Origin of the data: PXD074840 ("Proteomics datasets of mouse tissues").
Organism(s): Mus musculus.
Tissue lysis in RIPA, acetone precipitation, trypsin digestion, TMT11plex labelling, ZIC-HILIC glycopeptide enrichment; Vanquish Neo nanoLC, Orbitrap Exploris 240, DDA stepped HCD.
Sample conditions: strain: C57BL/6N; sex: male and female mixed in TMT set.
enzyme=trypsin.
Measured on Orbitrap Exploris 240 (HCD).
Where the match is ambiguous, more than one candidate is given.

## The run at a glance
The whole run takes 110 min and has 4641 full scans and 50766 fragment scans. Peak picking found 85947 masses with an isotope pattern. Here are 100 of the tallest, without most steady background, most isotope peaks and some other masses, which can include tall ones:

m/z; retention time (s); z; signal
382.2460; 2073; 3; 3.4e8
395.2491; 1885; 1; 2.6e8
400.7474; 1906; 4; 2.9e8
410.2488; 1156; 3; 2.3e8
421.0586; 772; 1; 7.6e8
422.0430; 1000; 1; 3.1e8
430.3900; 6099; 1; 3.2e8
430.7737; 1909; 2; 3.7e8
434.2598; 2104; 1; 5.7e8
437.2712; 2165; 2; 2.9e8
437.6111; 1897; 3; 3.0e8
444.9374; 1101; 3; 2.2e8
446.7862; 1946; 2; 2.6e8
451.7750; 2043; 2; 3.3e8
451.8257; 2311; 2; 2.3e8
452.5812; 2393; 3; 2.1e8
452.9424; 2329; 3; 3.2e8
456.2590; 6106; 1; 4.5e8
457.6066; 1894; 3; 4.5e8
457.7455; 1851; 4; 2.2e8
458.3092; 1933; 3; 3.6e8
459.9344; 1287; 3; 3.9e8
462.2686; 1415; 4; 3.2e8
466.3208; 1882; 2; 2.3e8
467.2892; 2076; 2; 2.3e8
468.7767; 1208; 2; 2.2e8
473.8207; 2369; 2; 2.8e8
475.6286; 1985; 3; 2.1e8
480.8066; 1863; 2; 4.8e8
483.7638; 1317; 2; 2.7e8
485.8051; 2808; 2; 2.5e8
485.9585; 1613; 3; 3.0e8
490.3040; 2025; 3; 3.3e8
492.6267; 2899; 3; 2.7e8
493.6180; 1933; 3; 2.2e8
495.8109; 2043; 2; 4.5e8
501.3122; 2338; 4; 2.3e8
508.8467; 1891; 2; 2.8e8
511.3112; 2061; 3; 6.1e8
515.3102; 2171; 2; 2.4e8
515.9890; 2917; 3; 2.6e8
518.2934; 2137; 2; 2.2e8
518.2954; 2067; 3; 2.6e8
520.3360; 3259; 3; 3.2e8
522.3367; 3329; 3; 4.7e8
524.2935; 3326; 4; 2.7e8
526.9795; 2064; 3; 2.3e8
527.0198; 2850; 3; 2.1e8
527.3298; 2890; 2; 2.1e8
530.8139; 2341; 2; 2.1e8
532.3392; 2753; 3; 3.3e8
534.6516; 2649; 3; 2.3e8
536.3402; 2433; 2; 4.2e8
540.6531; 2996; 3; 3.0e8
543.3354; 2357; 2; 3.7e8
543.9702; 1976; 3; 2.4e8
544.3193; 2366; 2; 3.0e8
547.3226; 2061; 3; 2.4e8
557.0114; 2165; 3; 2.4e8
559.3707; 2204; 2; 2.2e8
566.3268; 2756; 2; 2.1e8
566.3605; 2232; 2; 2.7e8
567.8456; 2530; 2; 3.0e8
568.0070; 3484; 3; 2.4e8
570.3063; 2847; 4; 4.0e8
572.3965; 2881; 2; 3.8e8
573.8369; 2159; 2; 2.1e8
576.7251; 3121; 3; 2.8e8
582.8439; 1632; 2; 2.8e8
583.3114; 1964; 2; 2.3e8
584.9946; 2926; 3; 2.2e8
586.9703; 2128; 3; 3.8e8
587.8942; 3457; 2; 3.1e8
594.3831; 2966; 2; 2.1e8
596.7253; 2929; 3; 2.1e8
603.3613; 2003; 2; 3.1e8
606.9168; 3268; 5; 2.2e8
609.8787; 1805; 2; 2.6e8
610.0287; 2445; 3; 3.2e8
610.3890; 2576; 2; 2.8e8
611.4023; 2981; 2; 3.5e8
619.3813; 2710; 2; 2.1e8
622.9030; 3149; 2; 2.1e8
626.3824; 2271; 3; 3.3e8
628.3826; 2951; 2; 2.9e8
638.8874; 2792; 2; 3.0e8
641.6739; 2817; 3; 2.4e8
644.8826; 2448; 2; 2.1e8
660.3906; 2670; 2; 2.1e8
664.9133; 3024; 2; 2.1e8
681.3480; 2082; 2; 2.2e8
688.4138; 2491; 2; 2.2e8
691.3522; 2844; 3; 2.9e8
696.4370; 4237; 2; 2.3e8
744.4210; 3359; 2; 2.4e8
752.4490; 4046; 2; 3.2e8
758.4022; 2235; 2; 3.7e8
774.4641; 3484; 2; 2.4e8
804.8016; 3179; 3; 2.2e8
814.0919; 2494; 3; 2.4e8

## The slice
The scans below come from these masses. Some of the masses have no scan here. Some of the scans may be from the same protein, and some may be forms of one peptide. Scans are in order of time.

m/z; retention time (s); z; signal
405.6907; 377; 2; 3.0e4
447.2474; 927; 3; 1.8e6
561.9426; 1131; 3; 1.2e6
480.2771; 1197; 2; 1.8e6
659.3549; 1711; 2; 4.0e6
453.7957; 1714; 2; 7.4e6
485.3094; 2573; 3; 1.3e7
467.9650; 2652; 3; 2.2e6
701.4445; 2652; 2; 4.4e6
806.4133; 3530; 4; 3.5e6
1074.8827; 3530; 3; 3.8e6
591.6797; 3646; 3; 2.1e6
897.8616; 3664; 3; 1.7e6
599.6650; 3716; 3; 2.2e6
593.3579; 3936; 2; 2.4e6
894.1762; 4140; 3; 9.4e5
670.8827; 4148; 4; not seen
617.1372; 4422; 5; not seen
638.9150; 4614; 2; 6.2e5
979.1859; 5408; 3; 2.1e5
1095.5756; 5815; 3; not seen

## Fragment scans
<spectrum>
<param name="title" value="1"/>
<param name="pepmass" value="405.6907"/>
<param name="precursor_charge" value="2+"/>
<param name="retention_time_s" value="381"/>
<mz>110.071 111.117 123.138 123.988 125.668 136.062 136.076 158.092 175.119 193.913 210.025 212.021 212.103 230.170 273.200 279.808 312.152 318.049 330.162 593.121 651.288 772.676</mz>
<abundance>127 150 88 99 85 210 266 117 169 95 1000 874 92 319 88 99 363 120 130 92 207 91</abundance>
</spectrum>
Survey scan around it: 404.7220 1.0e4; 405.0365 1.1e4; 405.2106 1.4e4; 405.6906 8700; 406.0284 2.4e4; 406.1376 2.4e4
Putative peptide: not identified

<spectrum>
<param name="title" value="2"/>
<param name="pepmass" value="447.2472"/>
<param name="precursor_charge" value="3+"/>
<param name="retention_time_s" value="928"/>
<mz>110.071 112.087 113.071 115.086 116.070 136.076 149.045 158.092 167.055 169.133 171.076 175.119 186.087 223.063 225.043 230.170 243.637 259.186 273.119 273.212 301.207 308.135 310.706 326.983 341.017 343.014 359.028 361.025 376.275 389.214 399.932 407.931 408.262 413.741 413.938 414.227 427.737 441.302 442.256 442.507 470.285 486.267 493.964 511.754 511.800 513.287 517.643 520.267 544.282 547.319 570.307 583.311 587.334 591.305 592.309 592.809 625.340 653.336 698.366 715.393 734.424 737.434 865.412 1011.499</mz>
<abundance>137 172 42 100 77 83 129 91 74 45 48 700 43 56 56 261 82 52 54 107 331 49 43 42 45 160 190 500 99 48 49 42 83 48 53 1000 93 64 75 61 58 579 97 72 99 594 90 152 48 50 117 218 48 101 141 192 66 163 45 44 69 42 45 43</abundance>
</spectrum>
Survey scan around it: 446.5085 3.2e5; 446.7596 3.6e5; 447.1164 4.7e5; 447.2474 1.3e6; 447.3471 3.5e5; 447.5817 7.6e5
Putative peptide: [+229.1629]-APN[+0.9840]GQRPVDR
Reliability: almost certain, 99%
Peak identities: {"112.087": "immonium R-NH3", "158.092": "y1-NH3", "175.119": "y1", "186.087": "int GQ", "230.170": "whole tag", "243.637": "y4^2+", "273.119": "y2-NH3", "273.212": "a1", "301.207": "b1", "389.214": "y3", "414.227": "y7^2+", "427.737": "b6^2+", "486.267": "y4", "511.754": "y9-NH3^2+", "513.287": "b3", "520.267": "y9^2+", "570.307": "b4", "583.311": "b9^2+", "625.340": "y5-NH3", "698.366": "b5"}

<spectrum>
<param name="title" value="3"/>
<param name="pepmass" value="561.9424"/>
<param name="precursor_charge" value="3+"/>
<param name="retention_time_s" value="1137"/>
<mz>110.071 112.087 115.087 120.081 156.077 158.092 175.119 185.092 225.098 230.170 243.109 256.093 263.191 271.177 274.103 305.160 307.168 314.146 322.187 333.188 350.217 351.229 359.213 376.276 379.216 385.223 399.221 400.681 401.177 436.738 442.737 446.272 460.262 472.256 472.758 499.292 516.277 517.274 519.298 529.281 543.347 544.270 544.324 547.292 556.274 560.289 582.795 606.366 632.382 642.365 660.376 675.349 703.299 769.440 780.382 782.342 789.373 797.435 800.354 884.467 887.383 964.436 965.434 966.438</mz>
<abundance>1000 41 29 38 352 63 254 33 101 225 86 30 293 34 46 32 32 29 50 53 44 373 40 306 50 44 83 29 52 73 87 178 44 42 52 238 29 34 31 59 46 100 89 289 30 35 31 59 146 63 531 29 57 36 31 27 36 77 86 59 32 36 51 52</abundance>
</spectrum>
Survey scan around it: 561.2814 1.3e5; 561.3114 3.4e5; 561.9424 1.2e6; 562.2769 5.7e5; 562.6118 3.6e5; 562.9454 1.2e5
Putative peptide: [+229.1629]-ETSLHSPSNTSASH
Reliability: almost certain, 99%
Peak identities: {"110.071": "immonium H", "156.077": "y1", "185.092": "int SP", "225.098": "y2-H2O", "230.170": "whole tag", "243.109": "y2", "314.146": "y3", "359.213": "b1", "399.221": "b5^2+", "400.681": "y8^2+", "401.177": "y4", "442.737": "b6^2+", "460.262": "b2", "519.298": "a3", "529.281": "b3-H2O", "547.292": "b3", "582.795": "b9-H2O^2+", "632.382": "a4", "642.365": "b4-H2O", "660.376": "b4", "703.299": "y7", "769.440": "a5", "782.342": "y8-H2O", "797.435": "b5", "800.354": "y8", "884.467": "b6", "887.383": "y9"}

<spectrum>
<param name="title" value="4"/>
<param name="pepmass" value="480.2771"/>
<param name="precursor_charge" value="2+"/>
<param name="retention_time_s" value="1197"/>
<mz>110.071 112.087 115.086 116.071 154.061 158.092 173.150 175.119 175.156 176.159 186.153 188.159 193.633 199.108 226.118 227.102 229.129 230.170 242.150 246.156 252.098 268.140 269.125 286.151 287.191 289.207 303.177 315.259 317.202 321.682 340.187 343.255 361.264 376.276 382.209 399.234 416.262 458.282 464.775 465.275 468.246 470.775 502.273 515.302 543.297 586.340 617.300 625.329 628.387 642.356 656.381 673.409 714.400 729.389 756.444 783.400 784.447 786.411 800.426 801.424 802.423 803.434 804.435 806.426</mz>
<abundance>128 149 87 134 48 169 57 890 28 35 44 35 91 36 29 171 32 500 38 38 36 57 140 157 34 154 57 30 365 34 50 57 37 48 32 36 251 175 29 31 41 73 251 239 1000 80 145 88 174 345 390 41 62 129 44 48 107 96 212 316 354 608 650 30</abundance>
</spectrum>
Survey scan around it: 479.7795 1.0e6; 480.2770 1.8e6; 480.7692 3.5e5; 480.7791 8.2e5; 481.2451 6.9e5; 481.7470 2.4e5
Putative peptide: [+229.1629]-LDAQGAR
Reliability: about even, 50%
Peak identities: {"112.087": "immonium R-NH3", "158.092": "y1-NH3", "175.119": "y1", "229.129": "y2-NH3", "230.170": "whole tag", "246.156": "y2", "286.151": "y3-NH3", "303.177": "y3", "315.259": "a1", "343.255": "b1", "458.282": "b2", "502.273": "y5", "617.300": "y6", "714.400": "b5"}

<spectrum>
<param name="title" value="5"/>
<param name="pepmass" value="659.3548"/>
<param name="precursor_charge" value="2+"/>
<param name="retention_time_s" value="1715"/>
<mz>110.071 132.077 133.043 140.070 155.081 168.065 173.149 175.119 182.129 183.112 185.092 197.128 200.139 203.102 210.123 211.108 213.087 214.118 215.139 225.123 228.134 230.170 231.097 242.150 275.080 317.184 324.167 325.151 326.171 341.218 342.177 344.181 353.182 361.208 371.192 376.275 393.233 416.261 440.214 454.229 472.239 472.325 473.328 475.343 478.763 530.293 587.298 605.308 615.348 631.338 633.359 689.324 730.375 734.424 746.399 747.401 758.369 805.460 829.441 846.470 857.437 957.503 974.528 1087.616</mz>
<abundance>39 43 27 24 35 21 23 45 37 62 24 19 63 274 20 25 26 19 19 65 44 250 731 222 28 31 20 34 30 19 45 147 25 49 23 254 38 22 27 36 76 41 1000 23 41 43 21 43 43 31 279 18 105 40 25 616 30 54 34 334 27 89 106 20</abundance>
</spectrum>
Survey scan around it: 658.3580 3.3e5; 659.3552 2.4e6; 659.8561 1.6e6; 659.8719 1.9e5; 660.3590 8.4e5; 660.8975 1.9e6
Putative peptide: TEIQVNC[+57.0215]PK[+229.1629]
Reliability: almost certain, 99%
Peak identities: {"133.043": "immonium C(cam)", "200.139": "int QV-CO", "203.102": "a2", "213.087": "b2-H2O", "214.118": "int VN", "228.134": "int QV", "230.170": "whole tag", "231.097": "b2", "242.150": "int IQ", "275.080": "int NC[+57.0215]", "326.171": "b3-H2O", "341.218": "int IQV", "342.177": "int QVN", "344.181": "b3", "353.182": "int EIQ-H2O", "371.192": "int EIQ", "376.275": "y1", "454.229": "b4-H2O", "472.239": "b4", "473.328": "y2", "615.348": "y3-H2O", "633.359": "y3", "730.375": "y4-NH3", "747.401": "y4", "829.441": "y5-NH3", "846.470": "y5", "957.503": "y6-NH3", "974.528": "y6", "1087.616": "y7"}

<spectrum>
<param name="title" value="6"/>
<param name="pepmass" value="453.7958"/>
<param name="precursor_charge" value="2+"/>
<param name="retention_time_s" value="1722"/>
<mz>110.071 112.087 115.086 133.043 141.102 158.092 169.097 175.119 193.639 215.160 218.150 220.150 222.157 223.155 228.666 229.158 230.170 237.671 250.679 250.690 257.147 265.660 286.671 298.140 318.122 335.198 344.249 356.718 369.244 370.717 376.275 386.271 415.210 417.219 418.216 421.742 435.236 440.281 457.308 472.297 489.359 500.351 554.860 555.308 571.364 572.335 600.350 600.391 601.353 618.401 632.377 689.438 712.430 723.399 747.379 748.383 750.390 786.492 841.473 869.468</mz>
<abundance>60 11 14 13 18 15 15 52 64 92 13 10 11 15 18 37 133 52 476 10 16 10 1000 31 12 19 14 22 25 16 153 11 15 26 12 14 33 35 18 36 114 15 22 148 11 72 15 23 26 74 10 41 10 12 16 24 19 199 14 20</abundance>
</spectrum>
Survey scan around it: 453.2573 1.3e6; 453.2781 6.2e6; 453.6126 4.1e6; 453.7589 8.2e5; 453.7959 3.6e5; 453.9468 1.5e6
Putative peptide: unknown

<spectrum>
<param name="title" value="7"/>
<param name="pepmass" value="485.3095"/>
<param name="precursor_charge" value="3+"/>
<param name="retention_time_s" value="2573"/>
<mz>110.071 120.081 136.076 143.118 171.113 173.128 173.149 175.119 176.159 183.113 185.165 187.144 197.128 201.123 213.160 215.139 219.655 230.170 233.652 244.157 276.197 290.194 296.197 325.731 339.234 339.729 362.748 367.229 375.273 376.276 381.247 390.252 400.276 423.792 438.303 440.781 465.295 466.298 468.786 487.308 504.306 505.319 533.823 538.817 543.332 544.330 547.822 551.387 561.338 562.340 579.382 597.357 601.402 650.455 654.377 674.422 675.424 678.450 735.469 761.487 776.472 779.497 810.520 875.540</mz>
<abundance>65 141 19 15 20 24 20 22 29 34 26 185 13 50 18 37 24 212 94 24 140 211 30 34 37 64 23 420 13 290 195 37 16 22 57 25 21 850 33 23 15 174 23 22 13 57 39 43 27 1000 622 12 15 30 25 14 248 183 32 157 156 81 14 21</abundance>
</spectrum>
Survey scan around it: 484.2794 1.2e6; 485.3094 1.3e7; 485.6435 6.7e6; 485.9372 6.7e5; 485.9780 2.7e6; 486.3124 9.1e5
Putative peptide: [+229.1629]-HVLVTLGEK[+229.1629]
Reliability: almost certain, 99%
Peak identities: {"110.071": "immonium H", "143.118": "int LG-CO", "171.113": "int LG", "173.128": "int VT-CO", "183.113": "int VT-H2O", "185.165": "int VL-CO", "187.144": "int TL-CO", "197.128": "int TL-H2O", "201.123": "int VT", "213.160": "int VL", "215.139": "int TL", "230.170": "whole tag", "233.652": "b2^2+", "244.157": "y2-H2O^2+", "290.194": "b3^2+", "339.234": "a1", "339.729": "b4^2+", "367.229": "b1", "376.276": "y1", "381.247": "b5-H2O^2+", "390.252": "b5^2+", "438.303": "a2", "466.298": "b2", "487.308": "y2-H2O", "505.319": "y2", "544.330": "y3-H2O", "551.387": "a3", "562.340": "y3", "579.382": "b3", "650.455": "a4", "675.424": "y4", "678.450": "b4", "761.487": "b5-H2O", "776.472": "y5", "779.497": "b5", "875.540": "y6"}

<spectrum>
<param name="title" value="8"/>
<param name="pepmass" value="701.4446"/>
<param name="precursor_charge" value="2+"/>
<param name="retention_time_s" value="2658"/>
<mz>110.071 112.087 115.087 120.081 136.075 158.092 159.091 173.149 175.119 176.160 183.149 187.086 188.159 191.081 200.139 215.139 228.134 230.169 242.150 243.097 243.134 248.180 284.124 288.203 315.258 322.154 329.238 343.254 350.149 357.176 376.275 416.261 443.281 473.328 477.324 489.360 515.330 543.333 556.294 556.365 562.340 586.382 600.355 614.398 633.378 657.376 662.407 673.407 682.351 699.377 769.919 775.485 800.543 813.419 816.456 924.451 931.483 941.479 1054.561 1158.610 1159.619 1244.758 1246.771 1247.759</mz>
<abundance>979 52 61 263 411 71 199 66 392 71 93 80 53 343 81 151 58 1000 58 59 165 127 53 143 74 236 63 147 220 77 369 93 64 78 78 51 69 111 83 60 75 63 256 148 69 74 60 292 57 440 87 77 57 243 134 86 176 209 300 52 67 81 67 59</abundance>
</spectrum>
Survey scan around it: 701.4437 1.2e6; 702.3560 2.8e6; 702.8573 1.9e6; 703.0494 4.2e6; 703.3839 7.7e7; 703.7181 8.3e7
Putative peptide: [+229.1629]-GGVLAGQLTK[+229.1629]
Reliability: highly likely, 90%
Peak identities: {"230.169": "whole tag", "376.275": "y1", "443.281": "b3", "477.324": "y2", "556.365": "b4", "775.485": "y5"}

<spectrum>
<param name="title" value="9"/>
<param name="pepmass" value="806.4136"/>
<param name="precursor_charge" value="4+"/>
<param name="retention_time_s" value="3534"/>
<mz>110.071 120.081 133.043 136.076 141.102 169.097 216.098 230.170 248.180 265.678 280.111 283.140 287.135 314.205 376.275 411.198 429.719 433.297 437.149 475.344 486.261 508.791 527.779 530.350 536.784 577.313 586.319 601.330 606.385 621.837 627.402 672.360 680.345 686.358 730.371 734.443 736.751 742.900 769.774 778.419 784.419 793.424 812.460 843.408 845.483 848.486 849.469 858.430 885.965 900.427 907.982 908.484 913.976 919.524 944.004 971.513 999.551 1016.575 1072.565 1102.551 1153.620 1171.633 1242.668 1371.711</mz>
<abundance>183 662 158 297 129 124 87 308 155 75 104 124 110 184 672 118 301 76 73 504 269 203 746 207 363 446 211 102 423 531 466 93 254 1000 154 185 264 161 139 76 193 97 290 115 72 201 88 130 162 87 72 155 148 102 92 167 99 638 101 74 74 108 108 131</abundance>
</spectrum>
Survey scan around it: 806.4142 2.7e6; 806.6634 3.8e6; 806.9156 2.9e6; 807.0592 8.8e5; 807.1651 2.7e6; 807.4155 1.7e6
Putative peptide: [+229.1629]-AYHEQLTVAEITNAC[+57.0215]FEPANQMVK[+229.1629]
Reliability: almost certain, 99%
Peak identities: {"110.071": "immonium H", "120.081": "immonium F", "133.043": "immonium C(cam)", "136.076": "immonium Y", "141.102": "int PA-CO", "169.097": "int PA", "216.098": "int TN", "230.170": "whole tag", "283.140": "int PAN", "287.135": "int TNA", "314.205": "int LTV", "376.275": "y1", "411.198": "int PANQ", "429.719": "b5^2+", "437.149": "int C[+57.0215]FE", "475.344": "y2", "486.261": "b6^2+", "508.791": "y7^2+", "527.779": "b7-H2O^2+", "536.784": "b7^2+", "577.313": "b8-H2O^2+", "586.319": "b8^2+", "601.330": "b3", "606.385": "y3", "621.837": "b9^2+", "686.358": "b10^2+", "730.371": "b4", "734.443": "y4", "742.900": "b11^2+", "784.419": "b12-H2O^2+", "793.424": "b12^2+", "848.486": "y5", "858.430": "b5", "885.965": "b14^2+", "919.524": "y6", "971.513": "b6", "999.551": "y7-NH3", "1016.575": "y7", "1072.565": "b7", "1153.620": "b8-H2O", "1171.633": "b8", "1242.668": "b9", "1371.711": "b10"}

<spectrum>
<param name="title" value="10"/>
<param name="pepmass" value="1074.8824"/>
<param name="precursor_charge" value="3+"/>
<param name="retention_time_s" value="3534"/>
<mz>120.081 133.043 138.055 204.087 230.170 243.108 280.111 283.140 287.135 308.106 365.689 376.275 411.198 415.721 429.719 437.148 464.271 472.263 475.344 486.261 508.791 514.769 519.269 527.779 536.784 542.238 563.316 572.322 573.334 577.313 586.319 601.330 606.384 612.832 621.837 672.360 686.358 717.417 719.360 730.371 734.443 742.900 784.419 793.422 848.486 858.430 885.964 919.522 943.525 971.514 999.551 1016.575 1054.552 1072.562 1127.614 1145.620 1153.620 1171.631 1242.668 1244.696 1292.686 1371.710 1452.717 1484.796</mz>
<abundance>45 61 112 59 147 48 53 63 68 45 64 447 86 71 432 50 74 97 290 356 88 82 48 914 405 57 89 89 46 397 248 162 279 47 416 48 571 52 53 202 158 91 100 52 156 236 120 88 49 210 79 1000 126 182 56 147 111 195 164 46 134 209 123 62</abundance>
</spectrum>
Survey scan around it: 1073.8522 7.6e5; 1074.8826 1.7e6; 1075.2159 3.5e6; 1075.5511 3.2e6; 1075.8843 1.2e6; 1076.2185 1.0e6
Same neutral mass as scan 9, at another charge and at about the same time. The peaks in common include scan 9's y1, y2, y3, y4, y5, y6, y7 and y7^2+.
Putative peptide: [+229.1629]-AYHEQLTVAEITNAC[+57.0215]FEPANQMVK[+229.1629]
Reliability: almost certain, 99%
Peak identities: {"120.081": "immonium F", "133.043": "immonium C(cam)", "230.170": "whole tag", "243.108": "int NQ", "280.111": "int C[+57.0215]F-CO", "283.140": "int PAN", "287.135": "int TNA", "308.106": "int C[+57.0215]F", "365.689": "b4^2+", "376.275": "y1", "411.198": "int PANQ", "429.719": "b5^2+", "437.148": "int C[+57.0215]FE", "464.271": "b2", "475.344": "y2", "486.261": "b6^2+", "508.791": "y7^2+", "527.779": "b7-H2O^2+", "536.784": "b7^2+", "542.238": "int PANQM", "573.334": "a3", "577.313": "b8-H2O^2+", "586.319": "b8^2+", "601.330": "b3", "606.384": "y3", "612.832": "b9-H2O^2+", "621.837": "b9^2+", "686.358": "b10^2+", "717.417": "y4-NH3", "730.371": "b4", "734.443": "y4", "742.900": "b11^2+", "784.419": "b12-H2O^2+", "793.422": "b12^2+", "848.486": "y5", "858.430": "b5", "885.964": "b14^2+", "919.522": "y6", "943.525": "a6", "971.514": "b6", "999.551": "y7-NH3", "1016.575": "y7", "1054.552": "b7-H2O", "1072.562": "b7", "1127.614": "y8-H2O", "1145.620": "y8", "1153.620": "b8-H2O", "1171.631": "b8", "1242.668": "b9", "1292.686": "y9", "1371.710": "b10", "1452.717": "y10", "1484.796": "b11"}

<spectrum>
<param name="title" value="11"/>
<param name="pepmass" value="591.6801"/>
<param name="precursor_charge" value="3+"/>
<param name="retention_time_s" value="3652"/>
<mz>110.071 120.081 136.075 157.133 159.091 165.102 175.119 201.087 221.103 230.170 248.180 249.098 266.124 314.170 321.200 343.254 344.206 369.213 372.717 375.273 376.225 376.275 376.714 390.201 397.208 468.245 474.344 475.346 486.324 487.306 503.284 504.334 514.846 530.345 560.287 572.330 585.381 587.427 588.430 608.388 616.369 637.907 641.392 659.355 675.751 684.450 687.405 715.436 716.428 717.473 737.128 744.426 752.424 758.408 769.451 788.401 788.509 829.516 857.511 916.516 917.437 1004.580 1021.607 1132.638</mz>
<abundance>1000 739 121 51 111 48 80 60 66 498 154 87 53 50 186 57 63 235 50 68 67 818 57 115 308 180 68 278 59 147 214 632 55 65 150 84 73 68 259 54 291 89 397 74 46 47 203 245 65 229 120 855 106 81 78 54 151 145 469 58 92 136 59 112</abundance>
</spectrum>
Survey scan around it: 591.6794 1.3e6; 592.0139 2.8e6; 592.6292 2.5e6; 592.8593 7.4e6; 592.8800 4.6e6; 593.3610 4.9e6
Putative peptide: [+229.1629]-C[+57.0215]LLAGLFQHQK[+229.1629]
Reliability: almost certain, 99%
Peak identities: {"110.071": "immonium H", "120.081": "immonium F", "230.170": "whole tag", "266.124": "int QH", "321.200": "y3^2+", "376.275": "y1", "376.714": "y4-NH3^2+", "390.201": "b1", "486.324": "y2-H2O", "487.306": "y2-NH3", "503.284": "b2", "504.334": "y2", "616.369": "b3", "641.392": "y3", "687.405": "b4", "716.428": "a5", "744.426": "b5", "752.424": "y4-NH3", "769.451": "y4", "829.516": "a6", "857.511": "b6", "916.516": "y5", "1004.580": "b7", "1132.638": "b8"}

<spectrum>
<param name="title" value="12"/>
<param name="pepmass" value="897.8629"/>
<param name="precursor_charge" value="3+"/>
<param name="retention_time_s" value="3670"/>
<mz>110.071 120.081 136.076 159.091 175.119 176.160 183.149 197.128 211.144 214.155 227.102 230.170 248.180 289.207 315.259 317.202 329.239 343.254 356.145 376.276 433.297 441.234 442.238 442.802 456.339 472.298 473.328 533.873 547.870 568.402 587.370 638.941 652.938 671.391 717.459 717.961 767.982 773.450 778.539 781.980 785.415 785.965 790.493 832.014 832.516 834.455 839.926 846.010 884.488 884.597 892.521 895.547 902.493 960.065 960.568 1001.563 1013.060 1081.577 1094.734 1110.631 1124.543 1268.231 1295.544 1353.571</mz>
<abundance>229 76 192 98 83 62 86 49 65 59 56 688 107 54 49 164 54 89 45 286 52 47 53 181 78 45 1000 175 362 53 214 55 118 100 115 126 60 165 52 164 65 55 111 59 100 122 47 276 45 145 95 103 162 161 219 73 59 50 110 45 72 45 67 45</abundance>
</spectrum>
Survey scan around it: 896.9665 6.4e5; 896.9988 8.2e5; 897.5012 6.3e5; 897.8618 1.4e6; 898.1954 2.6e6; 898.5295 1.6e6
Putative peptide: [+229.1629]-SPLK[+229.1629]PLPLEEQVEWNPK[+229.1629]
Reliability: almost certain, 99%
Peak identities: {"159.091": "immonium W", "183.149": "int PL-CO", "211.144": "int PL", "230.170": "whole tag", "289.207": "a1", "317.202": "b1", "376.276": "y1", "442.802": "b4^2+", "473.328": "y2", "547.870": "b6^2+", "568.402": "int PLK[+229.1629]", "587.370": "y3", "652.938": "b8^2+", "717.459": "b9^2+", "717.961": "b9^2+ M+1", "773.450": "y4", "778.539": "int PLK[+229.1629]PL", "781.980": "b10^2+", "846.010": "b11^2+", "884.488": "y5-H2O", "884.597": "b4", "895.547": "b12^2+", "902.493": "y5", "960.065": "b13^2+", "960.568": "b13^2+ M+1", "1001.563": "y6", "1094.734": "b6"}

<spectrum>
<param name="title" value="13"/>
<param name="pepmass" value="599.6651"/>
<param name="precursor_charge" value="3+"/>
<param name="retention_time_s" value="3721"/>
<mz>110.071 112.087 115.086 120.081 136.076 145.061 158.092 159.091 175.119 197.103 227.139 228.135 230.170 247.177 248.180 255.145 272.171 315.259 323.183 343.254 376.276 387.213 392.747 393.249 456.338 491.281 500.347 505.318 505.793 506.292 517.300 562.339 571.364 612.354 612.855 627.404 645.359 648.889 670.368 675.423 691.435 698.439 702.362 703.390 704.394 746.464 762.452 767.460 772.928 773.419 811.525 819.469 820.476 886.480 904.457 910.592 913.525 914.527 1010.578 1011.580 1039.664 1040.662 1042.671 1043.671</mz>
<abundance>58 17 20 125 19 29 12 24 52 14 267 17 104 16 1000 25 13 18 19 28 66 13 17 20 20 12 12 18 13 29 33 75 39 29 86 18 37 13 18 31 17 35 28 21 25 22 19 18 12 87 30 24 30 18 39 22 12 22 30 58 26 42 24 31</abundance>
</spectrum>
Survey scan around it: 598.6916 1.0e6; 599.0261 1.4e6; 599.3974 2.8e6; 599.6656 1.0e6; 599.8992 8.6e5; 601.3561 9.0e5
Putative peptide: [+229.1629]-VGMQQMFALGEK[+229.1629]
Reliability: almost certain, 99%
Peak identities: {"120.081": "immonium F", "230.170": "whole tag", "376.276": "y1", "505.318": "y2", "517.300": "b3", "562.339": "y3", "645.359": "b4", "675.423": "y4", "746.464": "y5", "773.419": "b5", "904.457": "b6"}
Apparently also in the isolation window: [+229.1629]-GLLNAIVIR [z=2] - y1 175.119, b4 627.404, b5 698.439, b6 811.525, b7 910.592

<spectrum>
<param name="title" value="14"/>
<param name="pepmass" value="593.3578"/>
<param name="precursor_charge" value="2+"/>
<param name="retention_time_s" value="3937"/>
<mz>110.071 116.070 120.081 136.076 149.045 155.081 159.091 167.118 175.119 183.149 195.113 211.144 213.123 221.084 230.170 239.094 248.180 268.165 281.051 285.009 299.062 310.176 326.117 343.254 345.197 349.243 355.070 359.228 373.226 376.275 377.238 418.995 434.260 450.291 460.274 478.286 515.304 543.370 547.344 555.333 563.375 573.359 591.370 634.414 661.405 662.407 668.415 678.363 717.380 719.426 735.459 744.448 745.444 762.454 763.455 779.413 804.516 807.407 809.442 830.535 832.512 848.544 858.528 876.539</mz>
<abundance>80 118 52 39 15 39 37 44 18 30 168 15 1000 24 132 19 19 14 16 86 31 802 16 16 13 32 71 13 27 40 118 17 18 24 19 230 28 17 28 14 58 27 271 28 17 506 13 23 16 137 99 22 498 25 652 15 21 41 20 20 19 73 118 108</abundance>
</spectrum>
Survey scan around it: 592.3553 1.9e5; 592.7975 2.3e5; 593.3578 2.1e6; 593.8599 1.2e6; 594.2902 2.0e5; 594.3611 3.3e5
Putative peptide: [+229.1629]-FTIATLPPP
Reliability: almost certain, 99%
Peak identities: {"116.070": "y1", "120.081": "immonium F", "183.149": "int LP-CO", "195.113": "y2-H2O", "211.144": "int LP", "213.123": "y2", "230.170": "whole tag", "310.176": "y3", "349.243": "a1", "377.238": "b1", "450.291": "a2", "460.274": "b2-H2O", "478.286": "b2", "563.375": "a3", "573.359": "b3-H2O", "591.370": "b3", "634.414": "a4", "662.407": "b4", "735.459": "a5", "745.444": "b5-H2O", "763.455": "b5", "848.544": "a6", "858.528": "b6-H2O", "876.539": "b6"}

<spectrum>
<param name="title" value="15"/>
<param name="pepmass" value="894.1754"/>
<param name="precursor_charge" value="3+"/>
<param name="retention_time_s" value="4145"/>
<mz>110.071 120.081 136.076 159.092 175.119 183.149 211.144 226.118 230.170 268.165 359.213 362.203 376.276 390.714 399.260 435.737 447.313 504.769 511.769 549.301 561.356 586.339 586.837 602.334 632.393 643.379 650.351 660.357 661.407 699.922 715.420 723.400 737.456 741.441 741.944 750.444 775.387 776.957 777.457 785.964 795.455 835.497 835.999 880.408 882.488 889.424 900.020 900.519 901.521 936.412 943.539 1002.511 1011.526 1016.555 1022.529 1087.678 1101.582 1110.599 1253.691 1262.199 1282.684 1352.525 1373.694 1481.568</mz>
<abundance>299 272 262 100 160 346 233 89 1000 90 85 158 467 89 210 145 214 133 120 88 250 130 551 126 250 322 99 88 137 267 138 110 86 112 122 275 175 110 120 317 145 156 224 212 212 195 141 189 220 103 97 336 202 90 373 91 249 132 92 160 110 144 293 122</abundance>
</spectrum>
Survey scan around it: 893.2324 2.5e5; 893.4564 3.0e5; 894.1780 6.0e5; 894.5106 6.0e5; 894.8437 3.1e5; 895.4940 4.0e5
Putative peptide: [+229.1629]-ENLNK[+229.1629]DLLTAVESYANAK[+229.1629]
Reliability: almost certain, 99%
Peak identities: {"136.076": "immonium Y", "230.170": "whole tag", "359.213": "b1", "376.276": "y1", "399.260": "int LLTA", "447.313": "y2", "561.356": "y3", "586.339": "b3", "586.837": "b6^2+", "632.393": "y4", "643.379": "b7^2+", "699.922": "b8^2+", "741.441": "b9-H2O^2+", "741.944": "b9-H2O^2+ M+1", "750.444": "b9^2+", "776.957": "b10-H2O^2+", "777.457": "b10-NH3^2+", "785.964": "b10^2+", "795.455": "y5", "835.497": "b11^2+", "835.999": "b11^2+ M+1", "882.488": "y6", "900.020": "b12^2+", "900.519": "b12^2+ M+1", "943.539": "b13^2+", "1011.526": "y7", "1016.555": "b14-NH3^2+", "1110.599": "y8", "1282.684": "y10"}

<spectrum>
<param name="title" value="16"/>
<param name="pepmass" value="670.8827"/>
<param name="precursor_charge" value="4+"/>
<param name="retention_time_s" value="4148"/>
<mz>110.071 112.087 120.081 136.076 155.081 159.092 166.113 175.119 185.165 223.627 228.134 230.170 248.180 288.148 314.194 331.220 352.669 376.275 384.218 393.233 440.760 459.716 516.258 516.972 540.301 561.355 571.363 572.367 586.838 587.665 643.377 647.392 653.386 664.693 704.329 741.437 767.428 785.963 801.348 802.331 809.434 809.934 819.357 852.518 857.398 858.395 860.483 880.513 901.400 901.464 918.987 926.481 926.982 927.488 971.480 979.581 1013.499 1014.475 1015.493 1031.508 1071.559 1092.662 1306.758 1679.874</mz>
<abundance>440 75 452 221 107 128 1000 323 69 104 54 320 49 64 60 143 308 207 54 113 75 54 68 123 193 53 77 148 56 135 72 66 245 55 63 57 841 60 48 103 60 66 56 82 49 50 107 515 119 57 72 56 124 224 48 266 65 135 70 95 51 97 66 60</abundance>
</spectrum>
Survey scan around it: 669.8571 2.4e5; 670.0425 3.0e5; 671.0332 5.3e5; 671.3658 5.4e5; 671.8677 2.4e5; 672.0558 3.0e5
The same neutral mass as scan 15, in a different charge state and at about the same time. Recurring here: scan 15's b6^2+, b7^2+, b10^2+, y1 and y3.
Putative peptide: [+229.1629]-ENLNK[+229.1629]DLLTAVESYANAK[+229.1629]
Reliability: highly likely, 90%
Peak identities: {"136.076": "immonium Y", "230.170": "whole tag", "331.220": "a1", "376.275": "y1", "561.355": "y3", "586.838": "b6^2+", "643.377": "b7^2+", "741.437": "b9-H2O^2+", "785.963": "b10^2+"}

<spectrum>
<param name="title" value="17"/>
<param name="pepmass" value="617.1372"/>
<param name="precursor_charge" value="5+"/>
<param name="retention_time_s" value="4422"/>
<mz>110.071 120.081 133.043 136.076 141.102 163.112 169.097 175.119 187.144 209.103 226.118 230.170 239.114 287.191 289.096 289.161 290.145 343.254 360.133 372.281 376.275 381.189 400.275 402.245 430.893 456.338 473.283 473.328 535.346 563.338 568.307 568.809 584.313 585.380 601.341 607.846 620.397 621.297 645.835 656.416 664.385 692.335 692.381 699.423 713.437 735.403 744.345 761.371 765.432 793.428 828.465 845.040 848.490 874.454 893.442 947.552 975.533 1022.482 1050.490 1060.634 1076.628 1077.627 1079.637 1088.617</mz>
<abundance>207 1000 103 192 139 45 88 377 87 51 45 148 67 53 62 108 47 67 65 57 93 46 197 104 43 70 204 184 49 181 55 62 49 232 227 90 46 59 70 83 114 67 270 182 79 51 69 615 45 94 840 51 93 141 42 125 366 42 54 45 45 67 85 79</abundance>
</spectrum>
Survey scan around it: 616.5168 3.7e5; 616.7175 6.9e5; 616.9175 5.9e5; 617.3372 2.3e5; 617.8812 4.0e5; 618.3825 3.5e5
Putative peptide: THSASFFK[+229.1629]FLTEELSLDQDRIVIR
Reliability: highly likely, 90%
Peak identities: {"110.071": "immonium H", "120.081": "immonium F", "175.119": "y1", "230.170": "whole tag", "239.114": "b2", "568.307": "b8^2+", "568.809": "b8^2+ M+1", "607.846": "y10^2+", "664.385": "y11^2+", "793.428": "y13^2+"}

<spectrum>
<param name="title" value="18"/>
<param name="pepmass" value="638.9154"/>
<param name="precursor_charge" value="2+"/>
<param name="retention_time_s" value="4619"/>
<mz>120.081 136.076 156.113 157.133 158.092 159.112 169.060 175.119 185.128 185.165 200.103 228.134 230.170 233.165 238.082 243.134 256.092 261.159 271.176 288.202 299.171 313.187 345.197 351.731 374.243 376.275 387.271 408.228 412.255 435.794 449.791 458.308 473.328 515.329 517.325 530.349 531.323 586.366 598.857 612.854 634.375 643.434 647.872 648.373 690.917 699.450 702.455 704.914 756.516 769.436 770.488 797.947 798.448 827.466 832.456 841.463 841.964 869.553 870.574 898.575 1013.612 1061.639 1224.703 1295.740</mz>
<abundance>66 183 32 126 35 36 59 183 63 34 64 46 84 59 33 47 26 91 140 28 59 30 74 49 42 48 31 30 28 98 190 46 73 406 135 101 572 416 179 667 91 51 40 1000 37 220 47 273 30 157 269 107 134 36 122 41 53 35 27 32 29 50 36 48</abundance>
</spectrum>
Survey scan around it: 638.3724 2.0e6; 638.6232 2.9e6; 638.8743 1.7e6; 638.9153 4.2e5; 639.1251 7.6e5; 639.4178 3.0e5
Putative peptide: no peptide assigned
Some peaks fit a peptide that may have been co-isolated: [+229.1629]-DK[+229.1629]PVYYALEGSVAIAGAVIR [z=4] - y1 175.119, y2 288.202, y3 387.271, y4 458.308, y5 515.329, y6 586.366, y7 699.450, b2 702.455, y8 770.488, y9 869.553, b4 898.575, y11 1013.612, b5 1061.639, b6 1224.703, b7 1295.740

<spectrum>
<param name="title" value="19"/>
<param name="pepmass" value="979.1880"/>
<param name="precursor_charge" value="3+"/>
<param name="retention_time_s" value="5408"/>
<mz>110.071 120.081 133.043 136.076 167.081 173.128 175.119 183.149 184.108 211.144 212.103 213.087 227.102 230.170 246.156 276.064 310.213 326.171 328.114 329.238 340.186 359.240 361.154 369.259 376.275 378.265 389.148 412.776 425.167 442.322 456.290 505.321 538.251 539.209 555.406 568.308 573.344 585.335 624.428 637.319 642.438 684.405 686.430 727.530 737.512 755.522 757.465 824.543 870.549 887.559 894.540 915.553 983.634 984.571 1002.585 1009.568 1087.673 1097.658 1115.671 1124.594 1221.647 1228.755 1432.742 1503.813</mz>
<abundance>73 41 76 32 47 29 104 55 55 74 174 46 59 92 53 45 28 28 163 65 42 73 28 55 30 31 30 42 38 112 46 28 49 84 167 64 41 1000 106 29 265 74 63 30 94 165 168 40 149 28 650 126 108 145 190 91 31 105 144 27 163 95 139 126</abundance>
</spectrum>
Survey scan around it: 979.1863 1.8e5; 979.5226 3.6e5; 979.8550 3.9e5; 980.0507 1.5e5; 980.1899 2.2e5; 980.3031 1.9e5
Putative peptide: [+229.1629]-VLLSIC[+57.0215]SLLC[+57.0215]DPNPDDPLVPEIAR
Reliability: almost certain, 99%
Peak identities: {"133.043": "immonium C(cam)", "175.119": "y1", "183.149": "int PL-CO", "184.108": "int PN-CO", "211.144": "int PL", "212.103": "int PN", "213.087": "int DP", "227.102": "int PE", "230.170": "whole tag", "246.156": "y2", "276.064": "int C[+57.0215]D", "310.213": "int PLV", "326.171": "int DPL", "328.114": "int PDD", "329.238": "b1", "340.186": "int PEI", "359.240": "y3", "361.154": "int SIC[+57.0215]", "389.148": "int LC[+57.0215]D", "425.167": "int PDDP", "442.322": "b2", "538.251": "int PDDPL", "539.209": "int PNPDD", "555.406": "b3", "568.308": "y5-NH3", "585.335": "y5", "624.428": "b4-H2O", "637.319": "int PDDPLV", "642.438": "b4", "684.405": "y6", "727.530": "a5", "737.512": "b5-H2O", "755.522": "b5", "887.559": "a6", "894.540": "y8", "915.553": "b6", "984.571": "b7-H2O", "1002.585": "b7", "1009.568": "y9", "1087.673": "a8", "1097.658": "b8-H2O", "1115.671": "b8", "1124.594": "y10", "1221.647": "y11", "1228.755": "b9", "1432.742": "y13", "1503.813": "b11"}

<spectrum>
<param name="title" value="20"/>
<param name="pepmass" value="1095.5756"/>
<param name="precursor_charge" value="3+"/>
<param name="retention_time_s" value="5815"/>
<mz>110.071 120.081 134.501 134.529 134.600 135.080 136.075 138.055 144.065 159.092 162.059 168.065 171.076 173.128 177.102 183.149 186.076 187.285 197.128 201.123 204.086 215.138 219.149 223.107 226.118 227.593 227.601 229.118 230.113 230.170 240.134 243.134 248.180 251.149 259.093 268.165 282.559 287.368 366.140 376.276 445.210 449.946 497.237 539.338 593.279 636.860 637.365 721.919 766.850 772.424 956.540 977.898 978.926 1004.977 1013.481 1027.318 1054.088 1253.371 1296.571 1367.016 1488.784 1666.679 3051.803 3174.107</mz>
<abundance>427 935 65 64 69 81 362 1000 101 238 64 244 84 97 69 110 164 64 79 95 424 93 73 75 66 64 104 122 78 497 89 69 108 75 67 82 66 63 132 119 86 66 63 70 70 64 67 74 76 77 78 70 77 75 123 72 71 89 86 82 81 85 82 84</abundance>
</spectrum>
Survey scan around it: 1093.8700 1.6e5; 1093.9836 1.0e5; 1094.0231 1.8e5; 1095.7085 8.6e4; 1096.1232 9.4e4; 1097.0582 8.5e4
Putative peptide: none found

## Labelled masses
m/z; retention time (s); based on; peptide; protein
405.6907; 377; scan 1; no label; -
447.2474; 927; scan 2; [+229.1629]-APN[+0.9840]GQRPVDR; Acp6
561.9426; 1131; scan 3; [+229.1629]-ETSLHSPSNTSASH; Sypl1
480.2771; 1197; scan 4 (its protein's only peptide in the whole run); [+229.1629]-LDAQGAR (only a guess); Pdpr, if the peptide is right (rests on one peptide)
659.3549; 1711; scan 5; TEIQVNC[+57.0215]PK[+229.1629]; Sypl1
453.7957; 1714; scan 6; no label; -
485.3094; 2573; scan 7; [+229.1629]-HVLVTLGEK[+229.1629]; Myl6
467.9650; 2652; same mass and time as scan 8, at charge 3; [+229.1629]-GGVLAGQLTK[+229.1629]; Acp6
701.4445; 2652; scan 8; [+229.1629]-GGVLAGQLTK[+229.1629]; Acp6
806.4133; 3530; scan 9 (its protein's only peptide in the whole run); [+229.1629]-AYHEQLTVAEITNAC[+57.0215]FEPANQMVK[+229.1629]; Tuba1c (rests on one peptide)
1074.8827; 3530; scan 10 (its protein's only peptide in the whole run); [+229.1629]-AYHEQLTVAEITNAC[+57.0215]FEPANQMVK[+229.1629]; Tuba1c (rests on one peptide)
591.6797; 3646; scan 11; [+229.1629]-C[+57.0215]LLAGLFQHQK[+229.1629]; Acp6
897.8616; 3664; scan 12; [+229.1629]-SPLK[+229.1629]PLPLEEQVEWNPK[+229.1629]; Acp6
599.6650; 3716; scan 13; [+229.1629]-VGMQQMFALGEK[+229.1629]; Acp6
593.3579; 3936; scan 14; [+229.1629]-FTIATLPPP; Psmb6
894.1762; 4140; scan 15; [+229.1629]-ENLNK[+229.1629]DLLTAVESYANAK[+229.1629]; Kmo
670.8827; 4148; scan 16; [+229.1629]-ENLNK[+229.1629]DLLTAVESYANAK[+229.1629]; Kmo
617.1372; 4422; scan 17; THSASFFK[+229.1629]FLTEELSLDQDRIVIR; Ddt
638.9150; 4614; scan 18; no label; -
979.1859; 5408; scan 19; [+229.1629]-VLLSIC[+57.0215]SLLC[+57.0215]DPNPDDPLVPEIAR; Ube2d2 (or a close relative)
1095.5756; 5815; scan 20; no label; -

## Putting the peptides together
- Scans 2, 8, 11, 12 and 13: 5 peptides of Lysophosphatidic acid phosphatase type 6 (Acp6, Q8BP40). These scans cover residues 29-38, 56-72, 110-131 and 168-178 of its 418 residues.
- Scans 3 and 5: 2 peptides of Synaptophysin-like protein 1 (Sypl1, O09117). These scans cover residues 58-66 and 237-250 of its 261 residues.